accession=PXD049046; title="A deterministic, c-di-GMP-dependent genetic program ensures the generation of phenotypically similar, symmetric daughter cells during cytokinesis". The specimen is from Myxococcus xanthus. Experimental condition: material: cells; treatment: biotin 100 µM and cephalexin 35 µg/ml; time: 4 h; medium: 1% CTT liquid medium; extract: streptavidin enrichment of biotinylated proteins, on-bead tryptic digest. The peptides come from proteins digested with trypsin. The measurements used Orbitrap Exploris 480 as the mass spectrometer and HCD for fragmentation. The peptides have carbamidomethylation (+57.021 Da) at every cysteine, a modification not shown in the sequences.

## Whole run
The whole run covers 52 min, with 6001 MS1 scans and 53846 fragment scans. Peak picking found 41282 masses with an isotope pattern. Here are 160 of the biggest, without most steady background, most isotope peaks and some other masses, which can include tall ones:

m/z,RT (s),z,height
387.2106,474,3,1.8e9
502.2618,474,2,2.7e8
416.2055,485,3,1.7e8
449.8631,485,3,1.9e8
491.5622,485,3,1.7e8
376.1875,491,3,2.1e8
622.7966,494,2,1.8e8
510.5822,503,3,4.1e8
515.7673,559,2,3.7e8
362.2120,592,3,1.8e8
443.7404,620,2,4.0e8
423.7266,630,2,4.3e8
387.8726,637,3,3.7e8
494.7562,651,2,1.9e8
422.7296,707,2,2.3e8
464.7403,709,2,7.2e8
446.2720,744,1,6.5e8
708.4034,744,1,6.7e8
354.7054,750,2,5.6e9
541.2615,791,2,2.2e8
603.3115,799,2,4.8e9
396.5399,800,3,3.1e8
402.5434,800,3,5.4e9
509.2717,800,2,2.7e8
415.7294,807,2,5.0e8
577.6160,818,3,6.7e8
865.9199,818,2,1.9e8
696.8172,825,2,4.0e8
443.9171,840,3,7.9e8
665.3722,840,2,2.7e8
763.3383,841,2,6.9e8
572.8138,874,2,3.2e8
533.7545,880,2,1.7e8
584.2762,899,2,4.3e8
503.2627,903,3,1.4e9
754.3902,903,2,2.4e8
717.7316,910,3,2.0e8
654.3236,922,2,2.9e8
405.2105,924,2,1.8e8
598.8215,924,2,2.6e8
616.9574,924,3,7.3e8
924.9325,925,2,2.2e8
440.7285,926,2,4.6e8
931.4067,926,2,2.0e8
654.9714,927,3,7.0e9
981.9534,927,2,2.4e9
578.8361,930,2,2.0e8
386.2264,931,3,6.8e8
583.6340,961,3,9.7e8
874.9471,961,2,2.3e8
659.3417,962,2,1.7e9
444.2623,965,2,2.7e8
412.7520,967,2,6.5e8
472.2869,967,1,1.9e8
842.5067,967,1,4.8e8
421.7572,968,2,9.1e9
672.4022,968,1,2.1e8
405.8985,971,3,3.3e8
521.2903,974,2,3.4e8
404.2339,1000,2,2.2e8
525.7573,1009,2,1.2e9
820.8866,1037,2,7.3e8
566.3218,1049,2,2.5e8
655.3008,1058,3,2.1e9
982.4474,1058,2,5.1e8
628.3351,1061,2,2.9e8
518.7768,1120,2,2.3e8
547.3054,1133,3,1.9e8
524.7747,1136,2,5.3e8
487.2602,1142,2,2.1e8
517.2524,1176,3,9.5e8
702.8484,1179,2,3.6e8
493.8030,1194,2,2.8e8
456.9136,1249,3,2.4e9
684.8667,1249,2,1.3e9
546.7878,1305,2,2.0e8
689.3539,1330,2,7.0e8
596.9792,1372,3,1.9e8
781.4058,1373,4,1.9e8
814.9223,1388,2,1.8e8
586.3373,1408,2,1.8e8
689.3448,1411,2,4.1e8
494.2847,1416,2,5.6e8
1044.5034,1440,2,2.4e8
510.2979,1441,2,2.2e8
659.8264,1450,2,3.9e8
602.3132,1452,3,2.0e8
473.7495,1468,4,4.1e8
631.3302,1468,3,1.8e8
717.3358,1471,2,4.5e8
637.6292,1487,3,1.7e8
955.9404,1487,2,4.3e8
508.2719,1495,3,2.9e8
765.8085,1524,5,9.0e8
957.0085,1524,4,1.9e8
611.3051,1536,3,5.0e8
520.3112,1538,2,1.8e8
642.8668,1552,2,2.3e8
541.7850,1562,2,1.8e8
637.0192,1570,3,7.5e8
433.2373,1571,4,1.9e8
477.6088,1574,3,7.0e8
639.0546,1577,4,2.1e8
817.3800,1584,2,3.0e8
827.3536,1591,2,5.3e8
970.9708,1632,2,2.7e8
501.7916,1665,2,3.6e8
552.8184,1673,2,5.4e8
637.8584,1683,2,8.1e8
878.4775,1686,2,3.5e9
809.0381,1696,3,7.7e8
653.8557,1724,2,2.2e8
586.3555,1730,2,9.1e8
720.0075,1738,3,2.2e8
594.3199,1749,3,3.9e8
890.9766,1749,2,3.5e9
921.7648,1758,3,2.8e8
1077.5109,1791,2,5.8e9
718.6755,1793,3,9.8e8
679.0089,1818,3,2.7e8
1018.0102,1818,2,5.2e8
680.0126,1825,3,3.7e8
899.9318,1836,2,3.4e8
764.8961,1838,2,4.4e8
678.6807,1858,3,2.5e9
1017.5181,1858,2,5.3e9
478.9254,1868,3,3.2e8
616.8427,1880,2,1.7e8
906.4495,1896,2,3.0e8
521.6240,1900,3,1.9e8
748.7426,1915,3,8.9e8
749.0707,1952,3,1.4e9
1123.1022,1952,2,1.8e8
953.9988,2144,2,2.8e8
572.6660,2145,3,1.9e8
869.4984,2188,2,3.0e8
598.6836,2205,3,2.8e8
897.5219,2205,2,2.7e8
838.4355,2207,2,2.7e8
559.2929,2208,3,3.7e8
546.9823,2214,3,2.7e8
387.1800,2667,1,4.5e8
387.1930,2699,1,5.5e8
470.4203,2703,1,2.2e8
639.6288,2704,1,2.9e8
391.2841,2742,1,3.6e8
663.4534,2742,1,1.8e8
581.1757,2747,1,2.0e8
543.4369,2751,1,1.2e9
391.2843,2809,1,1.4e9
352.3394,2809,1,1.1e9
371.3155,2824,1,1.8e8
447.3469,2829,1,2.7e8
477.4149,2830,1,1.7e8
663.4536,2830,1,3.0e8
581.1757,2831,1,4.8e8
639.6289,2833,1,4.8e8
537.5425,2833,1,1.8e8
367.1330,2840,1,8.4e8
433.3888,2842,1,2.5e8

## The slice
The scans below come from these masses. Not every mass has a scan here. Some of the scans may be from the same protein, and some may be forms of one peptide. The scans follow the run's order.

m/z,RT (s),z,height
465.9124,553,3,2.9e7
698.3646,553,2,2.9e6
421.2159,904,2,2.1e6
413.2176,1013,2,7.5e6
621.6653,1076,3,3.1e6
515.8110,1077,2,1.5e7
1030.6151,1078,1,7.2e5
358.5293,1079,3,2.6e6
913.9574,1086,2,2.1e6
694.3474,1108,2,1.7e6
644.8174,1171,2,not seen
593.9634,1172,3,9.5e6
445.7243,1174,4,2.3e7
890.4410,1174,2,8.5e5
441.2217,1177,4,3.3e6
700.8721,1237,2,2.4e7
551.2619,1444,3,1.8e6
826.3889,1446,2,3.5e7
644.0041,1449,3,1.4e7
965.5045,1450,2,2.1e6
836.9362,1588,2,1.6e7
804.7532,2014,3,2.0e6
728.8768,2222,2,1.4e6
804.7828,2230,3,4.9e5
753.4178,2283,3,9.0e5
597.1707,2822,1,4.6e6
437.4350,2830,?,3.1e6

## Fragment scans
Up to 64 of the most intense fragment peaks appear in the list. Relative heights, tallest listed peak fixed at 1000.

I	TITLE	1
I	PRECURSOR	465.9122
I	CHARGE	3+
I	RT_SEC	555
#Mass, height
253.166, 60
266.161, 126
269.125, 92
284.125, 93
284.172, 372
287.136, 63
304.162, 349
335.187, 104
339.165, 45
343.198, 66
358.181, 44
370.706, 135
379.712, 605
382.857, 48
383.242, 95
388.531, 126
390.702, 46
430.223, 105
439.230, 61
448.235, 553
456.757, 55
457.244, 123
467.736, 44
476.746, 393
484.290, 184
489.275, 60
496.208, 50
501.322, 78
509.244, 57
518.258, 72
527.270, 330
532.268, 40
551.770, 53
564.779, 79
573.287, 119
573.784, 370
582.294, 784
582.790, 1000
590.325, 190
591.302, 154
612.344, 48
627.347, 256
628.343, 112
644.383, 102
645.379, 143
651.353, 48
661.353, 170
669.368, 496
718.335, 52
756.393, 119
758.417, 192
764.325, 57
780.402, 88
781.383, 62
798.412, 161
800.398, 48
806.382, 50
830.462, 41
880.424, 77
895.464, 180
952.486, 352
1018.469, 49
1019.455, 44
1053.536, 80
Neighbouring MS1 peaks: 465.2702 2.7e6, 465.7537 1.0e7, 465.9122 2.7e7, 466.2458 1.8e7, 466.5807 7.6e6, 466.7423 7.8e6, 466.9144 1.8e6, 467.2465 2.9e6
Ions assigned: 284.17 y2 | 383.24 y3 | 484.29 y4 | 612.34 y5 | 669.37 y6 | 335.19 y6^2 | 798.41 y7 | 895.46 y8 | 448.24 y8^2 | 952.49 y9 | 476.75 y9^2 | 1053.54 y10 | 527.27 y10^2 | 591.30 y11^2 | 343.20 b3 | 266.16 y2-H2O | 651.35 y6-H2O | 780.40 y7-H2O | 781.38 y7-NH3 | 390.70 y7-H2O^2 | 439.23 y8-H2O^2 | 467.74 y9-H2O^2 | 582.29 y11-H2O^2 | 582.79 y11-NH3^2 | 269.13 int. QTG-H2O | 284.13 int. GPE | 287.14 int. QTG
Candidate: TIQTGPEGQTVHK, probability 99%

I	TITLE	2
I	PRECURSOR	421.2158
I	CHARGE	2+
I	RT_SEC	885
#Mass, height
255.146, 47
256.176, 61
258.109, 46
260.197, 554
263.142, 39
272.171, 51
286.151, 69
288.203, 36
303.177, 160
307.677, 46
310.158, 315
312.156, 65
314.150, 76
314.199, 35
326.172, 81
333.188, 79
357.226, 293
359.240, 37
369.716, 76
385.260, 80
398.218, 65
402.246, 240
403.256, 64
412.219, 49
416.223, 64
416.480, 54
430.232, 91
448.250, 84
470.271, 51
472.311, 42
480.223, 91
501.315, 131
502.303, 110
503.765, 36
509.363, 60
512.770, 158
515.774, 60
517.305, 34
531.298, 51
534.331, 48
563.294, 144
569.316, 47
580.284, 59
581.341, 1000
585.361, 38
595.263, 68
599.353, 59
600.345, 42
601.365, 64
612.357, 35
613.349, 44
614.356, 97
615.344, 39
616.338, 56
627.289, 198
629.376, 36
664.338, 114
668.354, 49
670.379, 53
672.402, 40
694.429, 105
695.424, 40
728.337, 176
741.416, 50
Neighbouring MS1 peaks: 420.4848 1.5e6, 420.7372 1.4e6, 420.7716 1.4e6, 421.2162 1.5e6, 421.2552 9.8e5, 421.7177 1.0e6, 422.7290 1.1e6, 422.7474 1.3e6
Ions assigned: 333.19 y3 | 480.22 y4 | 627.29 y5 | 314.15 y5^2 | 728.34 y6 | 580.28 b5 | 416.22 y4-CH4SO | 563.29 y5-CH4SO | 664.34 y6-CH4SO
Candidate: ITFM(ox)ASR, probability 90%

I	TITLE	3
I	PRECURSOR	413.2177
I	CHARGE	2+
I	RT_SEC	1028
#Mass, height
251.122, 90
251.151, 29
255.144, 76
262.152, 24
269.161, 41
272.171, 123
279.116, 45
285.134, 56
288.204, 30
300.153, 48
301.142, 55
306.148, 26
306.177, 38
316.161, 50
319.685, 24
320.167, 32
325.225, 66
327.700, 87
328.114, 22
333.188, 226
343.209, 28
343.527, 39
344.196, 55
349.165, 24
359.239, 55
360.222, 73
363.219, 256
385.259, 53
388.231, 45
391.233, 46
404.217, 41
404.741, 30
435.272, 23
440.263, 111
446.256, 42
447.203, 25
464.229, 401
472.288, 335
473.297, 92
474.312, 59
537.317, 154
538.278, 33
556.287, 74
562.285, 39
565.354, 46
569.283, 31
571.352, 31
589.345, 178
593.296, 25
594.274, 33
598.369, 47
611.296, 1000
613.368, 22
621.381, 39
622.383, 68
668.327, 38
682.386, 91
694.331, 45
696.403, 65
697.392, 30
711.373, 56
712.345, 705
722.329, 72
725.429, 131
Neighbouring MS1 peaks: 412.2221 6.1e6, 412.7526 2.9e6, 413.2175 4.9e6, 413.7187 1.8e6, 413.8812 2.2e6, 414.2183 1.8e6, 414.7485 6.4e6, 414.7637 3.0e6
Against scan 2, this peptide measures about 16.00 Da lighter. Shared peaks include that scan's y3. Moved by the same mass: that scan's y4 to 464.23, y5 to 611.30, y6 to 712.35.
Ions assigned: 262.15 y2 | 333.19 y3 | 464.23 y4 | 611.30 y5 | 712.35 y6 | 316.16 y3-NH3 | 447.20 y4-NH3 | 594.27 y5-NH3 | 694.33 y6-H2O | 344.20 b3-H2O | 404.22 parent-H2O^2 | 251.12 int. FM-CO | 279.12 int. FM
Candidate: ITFMASR, probability 99%
Apparently also in the isolation window: FHLTGM(ox)PPAPR, 3+, precursor 413.88. Ions: 272.17 y2 | 285.13 b2 | 343.21 y3 | 440.26 y4 | 537.32 y5 | 556.29 b5

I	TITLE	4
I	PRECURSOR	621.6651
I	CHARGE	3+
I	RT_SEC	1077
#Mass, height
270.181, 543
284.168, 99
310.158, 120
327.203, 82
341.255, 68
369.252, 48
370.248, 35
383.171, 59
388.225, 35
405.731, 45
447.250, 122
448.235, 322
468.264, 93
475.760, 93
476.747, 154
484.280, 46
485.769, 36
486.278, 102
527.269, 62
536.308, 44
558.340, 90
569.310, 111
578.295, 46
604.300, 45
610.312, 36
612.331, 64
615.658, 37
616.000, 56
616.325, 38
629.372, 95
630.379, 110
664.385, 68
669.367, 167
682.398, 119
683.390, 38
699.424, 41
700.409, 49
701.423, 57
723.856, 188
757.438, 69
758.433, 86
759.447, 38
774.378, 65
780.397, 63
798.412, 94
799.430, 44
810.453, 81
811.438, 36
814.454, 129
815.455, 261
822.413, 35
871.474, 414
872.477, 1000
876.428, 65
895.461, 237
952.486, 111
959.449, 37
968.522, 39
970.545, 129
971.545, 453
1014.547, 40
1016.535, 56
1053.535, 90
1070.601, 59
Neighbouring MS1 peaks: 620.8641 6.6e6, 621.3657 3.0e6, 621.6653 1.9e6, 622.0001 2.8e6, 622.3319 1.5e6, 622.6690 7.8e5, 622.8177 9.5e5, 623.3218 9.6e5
Against scan 1, the neutral mass is about 467.26 Da heavier. The peaks in common include scan 1's y6, y7, y8, y8^2, y9, y9^2, y10 and y10^2. Shifted by that mass: that scan's b3 to 810.45 (b5 here).
Ions assigned: 284.17 y2 | 484.28 y4 | 669.37 y6 | 798.41 y7 | 895.46 y8 | 448.24 y8^2 | 952.49 y9 | 476.75 y9^2 | 1053.54 y10 | 527.27 y10^2 | 468.26 b2 | 569.31 b3 | 682.40 b4 | 810.45 b5 | 405.73 b5^2 | 968.52 b7 | 780.40 y7-H2O | 664.39 b4-H2O | 447.25 b6-H2O^2 | 475.76 b7-H2O^2 | 615.66 parent-H2O^3
Candidate: LK(bio)TIQTGPEGQTVHK, probability 75%

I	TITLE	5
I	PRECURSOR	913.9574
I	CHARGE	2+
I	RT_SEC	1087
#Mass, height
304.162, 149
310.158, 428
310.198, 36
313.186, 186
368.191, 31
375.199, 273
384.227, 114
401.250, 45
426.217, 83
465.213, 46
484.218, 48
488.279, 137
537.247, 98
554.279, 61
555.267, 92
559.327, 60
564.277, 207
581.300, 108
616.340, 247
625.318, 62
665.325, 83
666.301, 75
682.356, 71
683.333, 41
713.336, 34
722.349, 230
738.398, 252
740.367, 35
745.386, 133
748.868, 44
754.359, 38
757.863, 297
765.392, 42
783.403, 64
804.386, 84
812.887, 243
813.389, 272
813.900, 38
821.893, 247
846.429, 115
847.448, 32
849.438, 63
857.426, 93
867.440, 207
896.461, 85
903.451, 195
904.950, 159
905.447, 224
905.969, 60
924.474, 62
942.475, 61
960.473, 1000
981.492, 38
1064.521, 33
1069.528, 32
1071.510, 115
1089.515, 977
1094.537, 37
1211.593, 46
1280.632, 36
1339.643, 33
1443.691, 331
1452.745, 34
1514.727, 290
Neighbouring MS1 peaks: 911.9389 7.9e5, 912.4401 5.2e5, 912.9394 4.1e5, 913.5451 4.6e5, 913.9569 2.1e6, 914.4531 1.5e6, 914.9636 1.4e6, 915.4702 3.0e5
Ions assigned: 304.16 y2 | 375.20 y3 | 488.28 y4 | 559.33 y5 | 616.34 y6 | 745.39 y7 | 846.43 y8 | 903.45 y9 | 960.47 y10 | 1089.52 y11 | 1443.69 y12 | 722.35 y12^2 | 1514.73 y13 | 757.86 y13^2 | 821.89 y14^2 | 857.43 y15^2 | 313.19 b3 | 384.23 b4 | 738.40 b5 | 867.44 b6 | 924.47 b7 | 981.49 b8 | 1211.59 b10 | 1339.64 b12 | 942.48 y10-H2O | 1071.51 y11-H2O | 713.34 y12-H2O^2 | 748.87 y13-H2O^2 | 812.89 y14-H2O^2 | 813.39 y14-NH3^2 | 849.44 b6-H2O | 1064.52 b9-H2O | 896.46 a7 | 904.95 parent-H2O^2 | 905.45 parent-NH3^2 | 426.22 int. AK(bio) | 554.28 int. QAK(bio)
Candidate: LAQAK(bio)EGGTEGALAER, probability 90%

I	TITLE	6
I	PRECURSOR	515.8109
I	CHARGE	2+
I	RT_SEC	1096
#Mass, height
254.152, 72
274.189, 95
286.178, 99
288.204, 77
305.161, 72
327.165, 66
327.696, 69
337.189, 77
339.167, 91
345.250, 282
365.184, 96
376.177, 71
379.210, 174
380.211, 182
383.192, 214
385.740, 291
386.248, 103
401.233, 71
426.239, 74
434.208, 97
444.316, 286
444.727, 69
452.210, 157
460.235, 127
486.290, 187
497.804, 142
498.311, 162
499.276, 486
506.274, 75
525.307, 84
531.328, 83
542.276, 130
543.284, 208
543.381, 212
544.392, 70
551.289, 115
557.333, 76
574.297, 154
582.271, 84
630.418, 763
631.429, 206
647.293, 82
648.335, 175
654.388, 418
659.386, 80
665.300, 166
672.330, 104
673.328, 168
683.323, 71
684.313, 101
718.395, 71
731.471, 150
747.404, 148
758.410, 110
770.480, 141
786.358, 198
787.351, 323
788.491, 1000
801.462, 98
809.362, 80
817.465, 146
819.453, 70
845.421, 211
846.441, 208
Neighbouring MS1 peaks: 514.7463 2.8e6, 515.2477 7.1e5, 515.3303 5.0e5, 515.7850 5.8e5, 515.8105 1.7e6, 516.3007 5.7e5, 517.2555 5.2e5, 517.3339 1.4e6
Ions assigned: 345.25 y3 | 444.32 y4 | 543.38 y5 | 630.42 y6 | 731.47 y7 | 788.49 y8 | 770.48 y8-H2O | 385.74 y8-H2O^2 | 383.19 b4-H2O | 286.18 int. SVV
Candidate: ELGTSVVVVK, probability 99%

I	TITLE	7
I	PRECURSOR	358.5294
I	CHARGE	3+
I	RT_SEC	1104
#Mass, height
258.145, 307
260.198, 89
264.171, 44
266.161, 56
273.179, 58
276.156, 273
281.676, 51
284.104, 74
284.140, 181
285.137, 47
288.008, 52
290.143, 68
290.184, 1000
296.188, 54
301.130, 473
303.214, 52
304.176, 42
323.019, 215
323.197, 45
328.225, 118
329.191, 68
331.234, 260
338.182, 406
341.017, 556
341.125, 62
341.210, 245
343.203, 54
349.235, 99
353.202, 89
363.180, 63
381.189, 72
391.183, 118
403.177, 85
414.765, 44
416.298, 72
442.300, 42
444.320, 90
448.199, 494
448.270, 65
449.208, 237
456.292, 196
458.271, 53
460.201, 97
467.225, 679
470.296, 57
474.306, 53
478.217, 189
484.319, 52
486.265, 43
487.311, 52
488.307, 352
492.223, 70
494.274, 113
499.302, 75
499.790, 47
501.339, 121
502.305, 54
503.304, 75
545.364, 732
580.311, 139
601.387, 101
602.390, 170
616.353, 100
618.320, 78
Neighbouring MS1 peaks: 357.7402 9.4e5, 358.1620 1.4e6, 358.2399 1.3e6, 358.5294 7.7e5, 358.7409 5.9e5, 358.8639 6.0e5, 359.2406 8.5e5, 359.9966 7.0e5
Ions assigned: 338.18 y2 | 467.23 y3 | 580.31 y4 | 266.16 b2 | 381.19 b3 | 494.27 b4 | 304.18 b5^2 | 449.21 y3-H2O | 363.18 b3-H2O
Candidate: HKDLLEYR, probability 99%

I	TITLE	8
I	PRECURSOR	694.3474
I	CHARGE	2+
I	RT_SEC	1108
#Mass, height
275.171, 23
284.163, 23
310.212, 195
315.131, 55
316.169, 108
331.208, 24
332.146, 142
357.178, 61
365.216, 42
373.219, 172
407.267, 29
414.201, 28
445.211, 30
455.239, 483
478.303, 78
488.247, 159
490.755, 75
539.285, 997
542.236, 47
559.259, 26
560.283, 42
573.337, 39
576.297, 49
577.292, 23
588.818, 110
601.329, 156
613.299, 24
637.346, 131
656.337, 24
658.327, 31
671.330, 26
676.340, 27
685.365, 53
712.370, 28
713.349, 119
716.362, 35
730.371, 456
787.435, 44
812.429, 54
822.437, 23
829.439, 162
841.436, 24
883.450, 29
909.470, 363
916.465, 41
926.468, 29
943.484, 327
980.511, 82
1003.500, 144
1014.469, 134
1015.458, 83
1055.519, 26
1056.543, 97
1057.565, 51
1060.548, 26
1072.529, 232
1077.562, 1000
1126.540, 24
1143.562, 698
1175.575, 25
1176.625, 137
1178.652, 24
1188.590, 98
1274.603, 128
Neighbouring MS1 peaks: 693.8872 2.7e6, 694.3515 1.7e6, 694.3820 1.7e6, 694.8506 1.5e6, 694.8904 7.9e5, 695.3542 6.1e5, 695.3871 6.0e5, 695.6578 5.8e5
Ions assigned: 332.15 y3 | 488.25 y4 | 601.33 y5 | 730.37 y6 | 829.44 y7 | 943.48 y8 | 1072.53 y9 | 1143.56 y10 | 1274.60 y11 | 316.17 b3 | 445.21 b4 | 559.26 b5 | 658.33 b6 | 1056.54 b9 | 712.37 y6-H2O | 713.35 y6-NH3 | 357.18 y6-NH3^2 | 926.47 y8-NH3 | 1126.54 y10-NH3 | 315.13 int. AEN | 414.20 int. AENV
Candidate: IMAENVELRPSE, probability 99%

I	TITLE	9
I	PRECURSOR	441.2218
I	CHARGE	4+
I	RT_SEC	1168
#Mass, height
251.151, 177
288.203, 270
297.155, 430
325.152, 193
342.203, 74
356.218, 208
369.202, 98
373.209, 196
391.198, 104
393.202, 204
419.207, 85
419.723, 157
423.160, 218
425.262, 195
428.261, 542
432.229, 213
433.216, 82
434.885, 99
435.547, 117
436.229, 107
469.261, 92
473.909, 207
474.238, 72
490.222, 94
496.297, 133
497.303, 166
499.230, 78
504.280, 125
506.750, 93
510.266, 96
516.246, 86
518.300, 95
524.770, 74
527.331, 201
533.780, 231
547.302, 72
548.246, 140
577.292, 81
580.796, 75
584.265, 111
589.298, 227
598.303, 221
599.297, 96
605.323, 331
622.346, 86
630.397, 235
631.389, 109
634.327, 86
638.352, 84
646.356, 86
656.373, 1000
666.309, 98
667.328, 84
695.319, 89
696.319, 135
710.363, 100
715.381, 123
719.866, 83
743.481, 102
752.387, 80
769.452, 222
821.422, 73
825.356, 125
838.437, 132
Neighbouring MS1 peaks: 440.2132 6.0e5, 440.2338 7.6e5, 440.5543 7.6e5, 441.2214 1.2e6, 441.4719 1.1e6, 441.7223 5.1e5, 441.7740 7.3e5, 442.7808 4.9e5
Ions assigned: 373.21 y3 | 510.27 y4 | 638.35 y5 | 838.44 y7 | 419.72 y7^2 | 469.26 y8^2 | 533.78 y9^2 | 598.30 y10^2 | 710.36 y12^2 | 473.91 y12^3 | 696.32 b7 | 825.36 b8 | 821.42 y7-NH3 | 524.77 y9-H2O^2 | 589.30 y10-H2O^2 | 325.15 b4-H2O
Candidate: EGGVE(-h2o)IEEVAEKHPEK, probability 30% or EGGVEIE(-h2o)EVAEKHPEK, probability 30% or EGGVEIEE(-h2o)VAEKHPEK, probability 25%
Same sequence; the site is what is uncertain.

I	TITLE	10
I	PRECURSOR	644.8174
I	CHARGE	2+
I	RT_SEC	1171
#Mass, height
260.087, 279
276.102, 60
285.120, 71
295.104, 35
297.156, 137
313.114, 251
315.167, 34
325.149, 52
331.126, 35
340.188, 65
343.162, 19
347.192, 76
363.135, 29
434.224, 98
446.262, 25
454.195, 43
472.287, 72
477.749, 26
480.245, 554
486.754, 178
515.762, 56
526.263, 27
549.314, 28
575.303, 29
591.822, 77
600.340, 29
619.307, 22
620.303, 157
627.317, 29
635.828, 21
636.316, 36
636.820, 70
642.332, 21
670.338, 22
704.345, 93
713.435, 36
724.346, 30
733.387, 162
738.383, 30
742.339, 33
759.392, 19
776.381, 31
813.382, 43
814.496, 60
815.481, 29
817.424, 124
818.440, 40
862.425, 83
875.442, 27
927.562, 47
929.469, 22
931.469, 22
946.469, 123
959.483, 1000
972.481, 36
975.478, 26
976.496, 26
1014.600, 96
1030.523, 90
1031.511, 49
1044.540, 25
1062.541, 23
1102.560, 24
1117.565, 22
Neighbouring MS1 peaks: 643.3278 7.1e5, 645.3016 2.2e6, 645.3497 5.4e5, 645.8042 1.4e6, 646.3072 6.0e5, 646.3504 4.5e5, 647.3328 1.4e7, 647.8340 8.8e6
Ions assigned: 347.19 y3 | 446.26 y4 | 575.30 y5 | 704.35 y6 | 817.42 y7 | 946.47 y8 | 1102.56 y10 | 343.16 b4 | 325.15 b4-H2O | 454.20 b5-H2O | 315.17 a4
Candidate: EGGVEIEEVAEK, probability 90%

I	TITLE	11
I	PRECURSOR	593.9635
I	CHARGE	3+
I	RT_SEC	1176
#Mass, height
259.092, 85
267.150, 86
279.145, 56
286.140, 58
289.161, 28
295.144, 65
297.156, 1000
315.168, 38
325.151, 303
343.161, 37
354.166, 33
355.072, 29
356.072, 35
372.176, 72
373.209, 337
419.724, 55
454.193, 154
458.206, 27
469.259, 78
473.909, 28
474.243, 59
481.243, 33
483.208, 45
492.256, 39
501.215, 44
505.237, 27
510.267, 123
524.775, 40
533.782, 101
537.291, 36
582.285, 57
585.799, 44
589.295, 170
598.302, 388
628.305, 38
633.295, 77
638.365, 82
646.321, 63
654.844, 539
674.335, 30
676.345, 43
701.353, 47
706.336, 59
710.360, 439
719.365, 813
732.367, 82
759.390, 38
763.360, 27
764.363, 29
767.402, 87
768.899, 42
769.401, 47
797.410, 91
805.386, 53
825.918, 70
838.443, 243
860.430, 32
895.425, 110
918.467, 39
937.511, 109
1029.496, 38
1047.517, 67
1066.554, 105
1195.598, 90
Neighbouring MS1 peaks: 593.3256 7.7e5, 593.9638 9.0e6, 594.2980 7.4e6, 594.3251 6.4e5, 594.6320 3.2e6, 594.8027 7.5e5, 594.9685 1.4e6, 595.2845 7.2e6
Compared with scan 10, this peptide measures about 491.25 Da heavier. Shared peaks include that scan's b4. Shifted by that mass: that scan's y3 to 838.44 (y7 here), y4 to 937.51 (y8 here), y5 to 1066.55 (y9 here), y6 to 1195.60 (y10 here).
Ions assigned: 373.21 y3 | 510.27 y4 | 638.37 y5 | 767.40 y6 | 838.44 y7 | 419.72 y7^2 | 937.51 y8 | 469.26 y8^2 | 1066.55 y9 | 533.78 y9^2 | 1195.60 y10 | 598.30 y10^2 | 654.84 y11^2 | 719.37 y12^2 | 768.90 y13^2 | 797.41 y14^2 | 825.92 y15^2 | 343.16 b4 | 492.26 y4-H2O | 524.78 y9-H2O^2 | 589.30 y10-H2O^2 | 710.36 y12-H2O^2 | 325.15 b4-H2O | 454.19 b5-H2O | 315.17 a4 | 259.09 int. EE | 286.14 int. GVE | 354.17 int. EIE-H2O | 372.18 int. EIE | 769.40 y13^2 M+1
Candidate: EGGVEIEEVAEKHPEK, probability 99%

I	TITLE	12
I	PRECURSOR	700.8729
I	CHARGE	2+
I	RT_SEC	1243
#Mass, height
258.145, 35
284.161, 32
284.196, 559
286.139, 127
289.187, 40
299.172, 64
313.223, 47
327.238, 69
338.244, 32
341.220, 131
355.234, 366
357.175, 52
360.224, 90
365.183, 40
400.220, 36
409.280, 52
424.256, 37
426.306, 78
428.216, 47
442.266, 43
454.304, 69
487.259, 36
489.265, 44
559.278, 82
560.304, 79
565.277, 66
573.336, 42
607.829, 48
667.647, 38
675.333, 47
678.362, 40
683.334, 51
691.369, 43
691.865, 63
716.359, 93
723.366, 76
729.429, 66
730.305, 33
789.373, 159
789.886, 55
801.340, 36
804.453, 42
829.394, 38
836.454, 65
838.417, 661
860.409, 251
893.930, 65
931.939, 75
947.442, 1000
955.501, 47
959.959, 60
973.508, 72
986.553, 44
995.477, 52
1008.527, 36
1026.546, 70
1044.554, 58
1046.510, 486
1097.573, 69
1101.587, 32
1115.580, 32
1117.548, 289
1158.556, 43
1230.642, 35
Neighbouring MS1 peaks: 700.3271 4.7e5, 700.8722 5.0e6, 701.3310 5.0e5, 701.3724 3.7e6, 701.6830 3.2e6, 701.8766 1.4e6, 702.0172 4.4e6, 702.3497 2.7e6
Ions assigned: 289.19 y3 | 360.22 y4 | 489.27 y5 | 560.30 y6 | 675.33 y7 | 789.37 y8 | 860.41 y9 | 947.44 y10 | 1046.51 y11 | 1117.55 y12 | 559.28 y12^2 | 1230.64 y13 | 284.20 b3 | 355.23 b4 | 454.30 b5 | 327.24 a4 | 426.31 a5 | 691.87 parent-H2O^2 | 258.15 int. AVS
Candidate: GILAVSANDAEAAAK, probability 99%

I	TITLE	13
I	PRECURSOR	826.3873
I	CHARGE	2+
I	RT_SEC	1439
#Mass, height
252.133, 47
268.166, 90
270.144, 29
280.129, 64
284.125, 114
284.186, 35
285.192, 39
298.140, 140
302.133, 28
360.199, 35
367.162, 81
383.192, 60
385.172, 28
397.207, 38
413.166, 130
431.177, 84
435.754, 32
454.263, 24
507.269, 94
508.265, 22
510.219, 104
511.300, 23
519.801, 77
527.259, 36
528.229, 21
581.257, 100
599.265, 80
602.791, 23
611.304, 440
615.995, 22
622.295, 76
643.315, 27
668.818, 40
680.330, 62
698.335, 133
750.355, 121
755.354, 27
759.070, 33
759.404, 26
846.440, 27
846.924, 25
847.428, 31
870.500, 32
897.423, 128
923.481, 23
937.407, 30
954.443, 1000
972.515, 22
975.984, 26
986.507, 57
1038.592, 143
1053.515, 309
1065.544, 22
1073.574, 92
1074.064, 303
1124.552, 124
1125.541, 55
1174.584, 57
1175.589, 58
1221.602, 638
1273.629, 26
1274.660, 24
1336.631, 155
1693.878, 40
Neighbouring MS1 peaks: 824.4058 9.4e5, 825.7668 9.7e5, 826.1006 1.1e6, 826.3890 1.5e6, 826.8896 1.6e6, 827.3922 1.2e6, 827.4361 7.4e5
Ions assigned: 360.20 y3 | 507.27 y4 | 622.30 y5 | 750.36 y6 | 897.42 y7 | 954.44 y8 | 1053.52 y9 | 527.26 y9^2 | 1124.55 y10 | 1221.60 y11 | 611.30 y11^2 | 1336.63 y12 | 668.82 y12^2 | 431.18 b4 | 528.23 b5 | 599.27 b6 | 698.34 b7 | 755.35 b8 | 937.41 y8-NH3 | 602.79 y11-NH3^2 | 298.14 b3-H2O | 413.17 b4-H2O | 510.22 b5-H2O | 581.26 b6-H2O | 680.33 b7-H2O | 268.17 int. PAV | 284.13 int. DPA | 302.13 int. SVD | 383.19 int. VDPA
Candidate: ESVDPAVGFQDFQGR, probability 99%

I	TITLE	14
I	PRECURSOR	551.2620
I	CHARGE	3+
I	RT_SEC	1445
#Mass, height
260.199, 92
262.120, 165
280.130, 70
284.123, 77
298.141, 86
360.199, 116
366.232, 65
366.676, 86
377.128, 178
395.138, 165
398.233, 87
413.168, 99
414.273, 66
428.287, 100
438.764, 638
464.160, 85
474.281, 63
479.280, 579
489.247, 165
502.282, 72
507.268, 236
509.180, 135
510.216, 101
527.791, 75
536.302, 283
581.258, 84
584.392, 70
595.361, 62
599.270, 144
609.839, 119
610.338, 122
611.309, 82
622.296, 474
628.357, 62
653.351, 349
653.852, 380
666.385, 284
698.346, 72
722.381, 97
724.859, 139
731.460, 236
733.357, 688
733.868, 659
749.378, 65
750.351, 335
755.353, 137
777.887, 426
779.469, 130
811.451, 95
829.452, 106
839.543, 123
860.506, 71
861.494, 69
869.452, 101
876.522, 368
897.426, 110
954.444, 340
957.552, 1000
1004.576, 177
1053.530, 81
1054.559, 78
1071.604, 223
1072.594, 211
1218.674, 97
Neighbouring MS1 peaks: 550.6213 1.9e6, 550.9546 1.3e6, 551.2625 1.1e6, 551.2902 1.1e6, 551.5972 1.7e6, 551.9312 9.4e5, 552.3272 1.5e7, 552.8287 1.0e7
Same neutral mass as scan 13, in a different charge state and at about the same time. Recurring here: that scan's y3, y4, y5, y6, y7, y8, y9 and y11^2.
Ions assigned: 360.20 y3 | 507.27 y4 | 622.30 y5 | 750.35 y6 | 897.43 y7 | 954.44 y8 | 1053.53 y9 | 611.31 y11^2 | 599.27 b6 | 698.35 b7 | 755.35 b8 | 366.68 y6-H2O^2 | 298.14 b3-H2O | 413.17 b4-H2O | 510.22 b5-H2O | 581.26 b6-H2O | 284.12 int. DPA
Candidate: ESVDPAVGFQDFQGR, probability 99%
Apparently also in the isolation window: ALCSFNPEFRPALK, 3+, precursor 550.62. Ions: 260.20 y2 | 428.29 y4 | 584.39 y5 | 731.46 y6 | 860.51 y7 | 957.55 y8 | 1071.60 y9 | 1218.67 y10

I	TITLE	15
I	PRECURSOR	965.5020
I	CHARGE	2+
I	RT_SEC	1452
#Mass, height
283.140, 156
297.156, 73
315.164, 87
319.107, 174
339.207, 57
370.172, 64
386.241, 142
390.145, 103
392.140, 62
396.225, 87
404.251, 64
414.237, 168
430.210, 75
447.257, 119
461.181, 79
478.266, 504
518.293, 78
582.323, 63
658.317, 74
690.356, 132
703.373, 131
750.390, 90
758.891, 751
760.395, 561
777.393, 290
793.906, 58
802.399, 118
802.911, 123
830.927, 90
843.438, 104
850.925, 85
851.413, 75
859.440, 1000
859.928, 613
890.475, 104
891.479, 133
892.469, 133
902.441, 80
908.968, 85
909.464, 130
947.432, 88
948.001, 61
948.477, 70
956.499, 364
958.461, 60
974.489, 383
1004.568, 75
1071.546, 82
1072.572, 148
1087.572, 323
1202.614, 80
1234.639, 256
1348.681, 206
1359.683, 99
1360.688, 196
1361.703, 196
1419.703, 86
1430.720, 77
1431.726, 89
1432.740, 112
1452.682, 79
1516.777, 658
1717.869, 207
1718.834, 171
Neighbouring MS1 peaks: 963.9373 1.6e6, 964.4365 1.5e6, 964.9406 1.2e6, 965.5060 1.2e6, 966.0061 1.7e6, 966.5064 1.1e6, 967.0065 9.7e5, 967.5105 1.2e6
Ions assigned: 404.25 y3 | 518.29 y4 | 703.37 y7 | 760.40 y8 | 974.49 y10 | 1087.57 y11 | 1234.64 y12 | 1348.68 y13 | 1419.70 y14 | 1516.78 y15 | 758.89 y15^2 | 802.40 y16^2 | 830.93 y17^2 | 1717.87 y18 | 859.44 y18^2 | 908.97 y19^2 | 414.24 b5 | 582.32 b7 | 843.44 b9 | 1071.55 b11 | 386.24 y3-H2O | 793.91 y16-NH3^2 | 850.93 y18-NH3^2 | 396.23 b5-H2O | 956.50 parent-H2O^2 | 283.14 int. PAN | 370.17 int. SPAN | 430.21 int. PANF | 658.32 int. PANFLD | 909.46 y19^2 M+1
Candidate: LVGGSPANFLDVGGGANKEK, probability 99%

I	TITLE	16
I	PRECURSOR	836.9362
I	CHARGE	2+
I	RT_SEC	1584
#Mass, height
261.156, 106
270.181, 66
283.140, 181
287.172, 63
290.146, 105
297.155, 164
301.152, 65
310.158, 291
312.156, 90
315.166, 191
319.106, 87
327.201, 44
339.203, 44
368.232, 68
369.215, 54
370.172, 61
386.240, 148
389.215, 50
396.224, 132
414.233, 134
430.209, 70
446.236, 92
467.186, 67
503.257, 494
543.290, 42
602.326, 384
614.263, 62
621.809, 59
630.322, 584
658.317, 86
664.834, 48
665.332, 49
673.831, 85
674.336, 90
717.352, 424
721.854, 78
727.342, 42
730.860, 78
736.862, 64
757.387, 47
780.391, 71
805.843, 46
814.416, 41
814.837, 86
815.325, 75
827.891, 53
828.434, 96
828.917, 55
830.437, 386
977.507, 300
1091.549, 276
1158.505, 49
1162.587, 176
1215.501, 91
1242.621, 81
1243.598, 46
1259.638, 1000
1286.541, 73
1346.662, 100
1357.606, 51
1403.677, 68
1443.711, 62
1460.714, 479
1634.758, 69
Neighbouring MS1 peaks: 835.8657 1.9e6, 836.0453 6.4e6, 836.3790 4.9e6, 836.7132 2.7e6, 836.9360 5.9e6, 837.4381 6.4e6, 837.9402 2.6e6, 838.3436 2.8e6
Relative to scan 15, this peptide measures about 257.13 Da lighter. Recurring here: scan 15's b5. Moved by the same mass: that scan's y4 to 261.16 (y2 here), y7 to 446.24 (y5 here), y8 to 503.26 (y6 here), y10 to 717.35 (y8 here), y11 to 830.44 (y9 here).
Ions assigned: 261.16 y2 | 389.22 y4 | 446.24 y5 | 503.26 y6 | 602.33 y7 | 717.35 y8 | 830.44 y9 | 977.51 y10 | 1091.55 y11 | 1162.59 y12 | 1259.64 y13 | 630.32 y13^2 | 1346.66 y14 | 1460.71 y16 | 730.86 y16^2 | 780.39 y17^2 | 270.18 b3 | 327.20 b4 | 414.23 b5 | 315.17 y3-NH3 | 1242.62 y13-NH3 | 621.81 y13-NH3^2 | 664.83 y14-H2O^2 | 721.85 y16-H2O^2 | 396.22 b5-H2O | 386.24 a5 | 283.14 int. PAN | 301.15 int. VGGS | 370.17 int. SPAN | 430.21 int. PANF | 543.29 int. PANFL | 658.32 int. PANFLD | 665.33 y14-H2O^2 M+1
Candidate: LVGGSPANFLDVGGGANK, probability 99%

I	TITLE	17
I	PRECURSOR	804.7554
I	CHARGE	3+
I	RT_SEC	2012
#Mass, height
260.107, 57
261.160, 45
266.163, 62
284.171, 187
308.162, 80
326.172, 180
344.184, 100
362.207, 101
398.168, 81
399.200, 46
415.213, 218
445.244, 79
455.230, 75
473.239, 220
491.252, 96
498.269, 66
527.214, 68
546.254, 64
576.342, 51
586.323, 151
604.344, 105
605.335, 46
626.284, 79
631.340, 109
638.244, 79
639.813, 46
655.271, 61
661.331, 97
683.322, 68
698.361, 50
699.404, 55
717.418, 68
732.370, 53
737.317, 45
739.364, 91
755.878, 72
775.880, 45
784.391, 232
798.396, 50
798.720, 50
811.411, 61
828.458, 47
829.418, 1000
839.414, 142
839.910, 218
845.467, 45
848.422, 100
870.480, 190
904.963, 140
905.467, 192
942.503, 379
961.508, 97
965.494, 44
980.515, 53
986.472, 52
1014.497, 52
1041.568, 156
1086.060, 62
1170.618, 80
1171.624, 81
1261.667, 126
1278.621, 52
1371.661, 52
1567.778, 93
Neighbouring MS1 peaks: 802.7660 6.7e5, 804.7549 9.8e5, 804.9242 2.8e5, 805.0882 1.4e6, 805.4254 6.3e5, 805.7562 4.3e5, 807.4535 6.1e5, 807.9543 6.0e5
Ions assigned: 284.17 y2 | 399.20 y3 | 498.27 y4 | 661.33 y5 | 732.37 y6 | 829.42 y7 | 415.21 y7^2 | 942.50 y8 | 1041.57 y9 | 1170.62 y10 | 755.88 y13^2 | 1567.78 y14 | 784.39 y14^2 | 848.42 y15^2 | 904.96 y16^2 | 961.51 y17^2 | 344.18 b3 | 491.25 b4 | 604.34 b5 | 717.42 b6 | 845.47 b7 | 1371.66 b12 | 266.16 y2-H2O | 811.41 y7-H2O | 698.36 y12-H2O^2 | 775.88 y14-NH3^2 | 839.41 y15-H2O^2 | 839.91 y15-NH3^2 | 326.17 b3-H2O | 473.24 b4-H2O | 586.32 b5-H2O | 699.40 b6-H2O | 828.46 b7-NH3 | 576.34 a5 | 261.16 int. FL | 362.21 int. LTF | 398.17 int. QGPD | 445.24 int. LPAY | 546.25 int. PAYVD | 905.47 y16^2 M+1 | 1171.62 y10 M+1
Candidate: ELTFLLQGPDQEVLPAYVDHK, probability 99%

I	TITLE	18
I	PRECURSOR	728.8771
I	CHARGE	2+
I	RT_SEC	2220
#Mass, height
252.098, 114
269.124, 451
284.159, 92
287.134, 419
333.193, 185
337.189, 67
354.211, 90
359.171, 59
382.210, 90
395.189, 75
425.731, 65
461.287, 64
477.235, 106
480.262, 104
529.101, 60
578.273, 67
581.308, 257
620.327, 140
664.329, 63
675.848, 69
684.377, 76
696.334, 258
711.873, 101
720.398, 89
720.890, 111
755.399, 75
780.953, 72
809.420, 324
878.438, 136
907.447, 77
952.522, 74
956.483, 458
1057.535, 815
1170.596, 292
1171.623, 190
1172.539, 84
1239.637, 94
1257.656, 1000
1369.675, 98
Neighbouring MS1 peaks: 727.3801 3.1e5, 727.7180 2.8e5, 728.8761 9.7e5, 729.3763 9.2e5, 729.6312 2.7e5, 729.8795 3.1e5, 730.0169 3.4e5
Ions assigned: 333.19 y2 | 480.26 y3 | 581.31 y4 | 696.33 y5 | 809.42 y6 | 956.48 y7 | 1057.54 y8 | 1257.66 y10 | 287.13 b3 | 1239.64 y10-H2O | 620.33 y10-H2O^2 | 269.12 b3-H2O | 382.21 b4-H2O | 477.24 int. TFLD
Candidate: AQSLTFLDTFWK, probability 99%

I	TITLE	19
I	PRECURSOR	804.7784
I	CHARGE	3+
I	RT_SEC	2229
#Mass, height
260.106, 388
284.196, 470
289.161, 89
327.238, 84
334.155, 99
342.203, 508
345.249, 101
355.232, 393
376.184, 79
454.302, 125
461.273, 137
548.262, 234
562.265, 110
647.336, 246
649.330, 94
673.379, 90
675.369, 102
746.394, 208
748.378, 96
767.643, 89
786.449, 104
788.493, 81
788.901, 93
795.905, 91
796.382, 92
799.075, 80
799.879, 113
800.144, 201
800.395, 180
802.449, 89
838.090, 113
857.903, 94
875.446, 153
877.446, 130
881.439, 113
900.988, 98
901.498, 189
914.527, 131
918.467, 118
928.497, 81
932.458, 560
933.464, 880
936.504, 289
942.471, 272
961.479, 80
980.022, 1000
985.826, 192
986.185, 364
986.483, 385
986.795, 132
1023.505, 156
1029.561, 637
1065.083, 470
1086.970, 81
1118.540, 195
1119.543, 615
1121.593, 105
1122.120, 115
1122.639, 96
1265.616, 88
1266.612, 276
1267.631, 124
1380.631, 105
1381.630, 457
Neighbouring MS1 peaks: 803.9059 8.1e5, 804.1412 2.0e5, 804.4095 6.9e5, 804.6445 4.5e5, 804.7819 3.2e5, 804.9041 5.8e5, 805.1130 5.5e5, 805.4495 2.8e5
Compared with scan 12, this peptide measures about 1011.58 Da heavier. Recurring here: that scan's b3, b4 and b5. Shifted by that mass, divided by the ion's charge: scan 12's y12^2 to 1065.08 (y22^2 here).
Ions assigned: 345.25 y3 | 788.49 y8 | 786.45 y16^2 | 900.99 y18^2 | 936.50 y19^2 | 980.02 y20^2 | 1029.56 y21^2 | 1065.08 y22^2 | 284.20 b3 | 355.23 b4 | 454.30 b5 | 327.24 y3-H2O | 1023.51 b11-H2O | 901.50 y18^2 M+1
Candidate: GILAVSANDAEAAAKELGTSVVVVK, probability 90%
Apparently also in the isolation window: ILDFWGEVVQMNR, 2+, precursor 803.90. Ions: 289.16 y2 | 342.20 b3 | 548.26 y4 | 746.39 y6 | 932.46 y8 | 1118.54 y9 | 1380.63 y11

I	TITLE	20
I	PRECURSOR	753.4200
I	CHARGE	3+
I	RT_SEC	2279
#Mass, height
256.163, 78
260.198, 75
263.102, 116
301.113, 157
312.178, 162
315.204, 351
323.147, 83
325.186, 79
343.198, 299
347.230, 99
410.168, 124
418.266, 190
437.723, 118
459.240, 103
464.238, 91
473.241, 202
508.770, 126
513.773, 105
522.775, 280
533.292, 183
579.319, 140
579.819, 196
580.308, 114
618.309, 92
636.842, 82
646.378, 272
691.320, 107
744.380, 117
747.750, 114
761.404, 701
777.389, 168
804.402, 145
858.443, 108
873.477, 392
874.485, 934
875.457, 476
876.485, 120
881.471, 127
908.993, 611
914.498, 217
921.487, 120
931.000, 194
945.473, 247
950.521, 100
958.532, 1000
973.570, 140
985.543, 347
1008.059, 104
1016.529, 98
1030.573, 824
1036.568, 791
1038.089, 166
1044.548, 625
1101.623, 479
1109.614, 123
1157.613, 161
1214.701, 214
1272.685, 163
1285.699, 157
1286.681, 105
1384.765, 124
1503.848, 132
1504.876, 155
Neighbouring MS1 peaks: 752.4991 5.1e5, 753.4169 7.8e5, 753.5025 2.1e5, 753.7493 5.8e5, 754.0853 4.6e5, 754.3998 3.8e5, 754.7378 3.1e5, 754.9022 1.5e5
Ions assigned: no ion series assigned
Candidate: no peptide assigned
Part of the spectrum fits: DGQVVIRPIMYIALTYDHR, 3+, precursor 754.07. Ions: 301.11 b3 | 312.18 y2 | 691.32 y5 | 804.40 y6 | 1109.61 b10 | 1272.69 b11

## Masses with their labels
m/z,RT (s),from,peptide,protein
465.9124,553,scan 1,TIQTGPEGQTVHK,sucC
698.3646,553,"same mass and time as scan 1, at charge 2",TIQTGPEGQTVHK,sucC
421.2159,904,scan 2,ITFM(ox)ASR,sucC
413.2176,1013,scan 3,ITFMASR,sucC
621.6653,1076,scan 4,LK(bio)TIQTGPEGQTVHK (uncertain),"sucC, if the peptide is right"
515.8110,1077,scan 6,ELGTSVVVVK,sucC
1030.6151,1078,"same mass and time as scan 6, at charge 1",ELGTSVVVVK,sucC
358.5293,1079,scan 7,HKDLLEYR,sucC
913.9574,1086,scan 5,LAQAK(bio)EGGTEGALAER,aglX
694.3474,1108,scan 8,IMAENVELRPSE,Uncharacterized protein (Q1D4N7)
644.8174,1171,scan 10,EGGVEIEEVAEK,sucC
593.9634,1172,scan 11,EGGVEIEEVAEKHPEK,sucC
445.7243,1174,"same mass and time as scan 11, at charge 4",EGGVEIEEVAEKHPEK,sucC
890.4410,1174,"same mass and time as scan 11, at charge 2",EGGVEIEEVAEKHPEK,sucC
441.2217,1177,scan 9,EGGVE(-h2o)IEEVAEKHPEK (site uncertain),sucC
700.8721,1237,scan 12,GILAVSANDAEAAAK,sucC
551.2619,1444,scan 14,ESVDPAVGFQDFQGR,sucC
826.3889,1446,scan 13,ESVDPAVGFQDFQGR,sucC
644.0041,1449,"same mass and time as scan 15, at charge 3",LVGGSPANFLDVGGGANKEK,sucC
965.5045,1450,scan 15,LVGGSPANFLDVGGGANKEK,sucC
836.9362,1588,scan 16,LVGGSPANFLDVGGGANK,sucC
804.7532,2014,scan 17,ELTFLLQGPDQEVLPAYVDHK,Uncharacterized protein (Q1D4N7)
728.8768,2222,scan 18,AQSLTFLDTFWK,aglX
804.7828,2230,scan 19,GILAVSANDAEAAAKELGTSVVVVK,sucC
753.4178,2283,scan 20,not assigned,-
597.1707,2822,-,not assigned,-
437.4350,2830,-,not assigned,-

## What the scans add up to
- Scans 1, 2, 3, 6, 7, 9, 10, 11, 12, 13, 14, 15, 16 and 19: 11 peptides of Succinate--CoA ligase [ADP-forming] subunit beta (sucC, Q1D6I9). These scans cover residues 22-46, 83-95, 121-143, 147-161, 226-233 and 278-297 of its 386 residues. Scan 4 may belong here too.
- Scans 5 and 18: 2 peptides of Adventurous gliding motility protein X (aglX, Q84FF4). These scans cover residues 117-128 and 161-176 of its 298 residues.
- Scans 8 and 17: 2 peptides of Uncharacterized protein (MXAN_4211, Q1D4N7). These scans cover residues 189-209 and 339-350 of its 459 residues.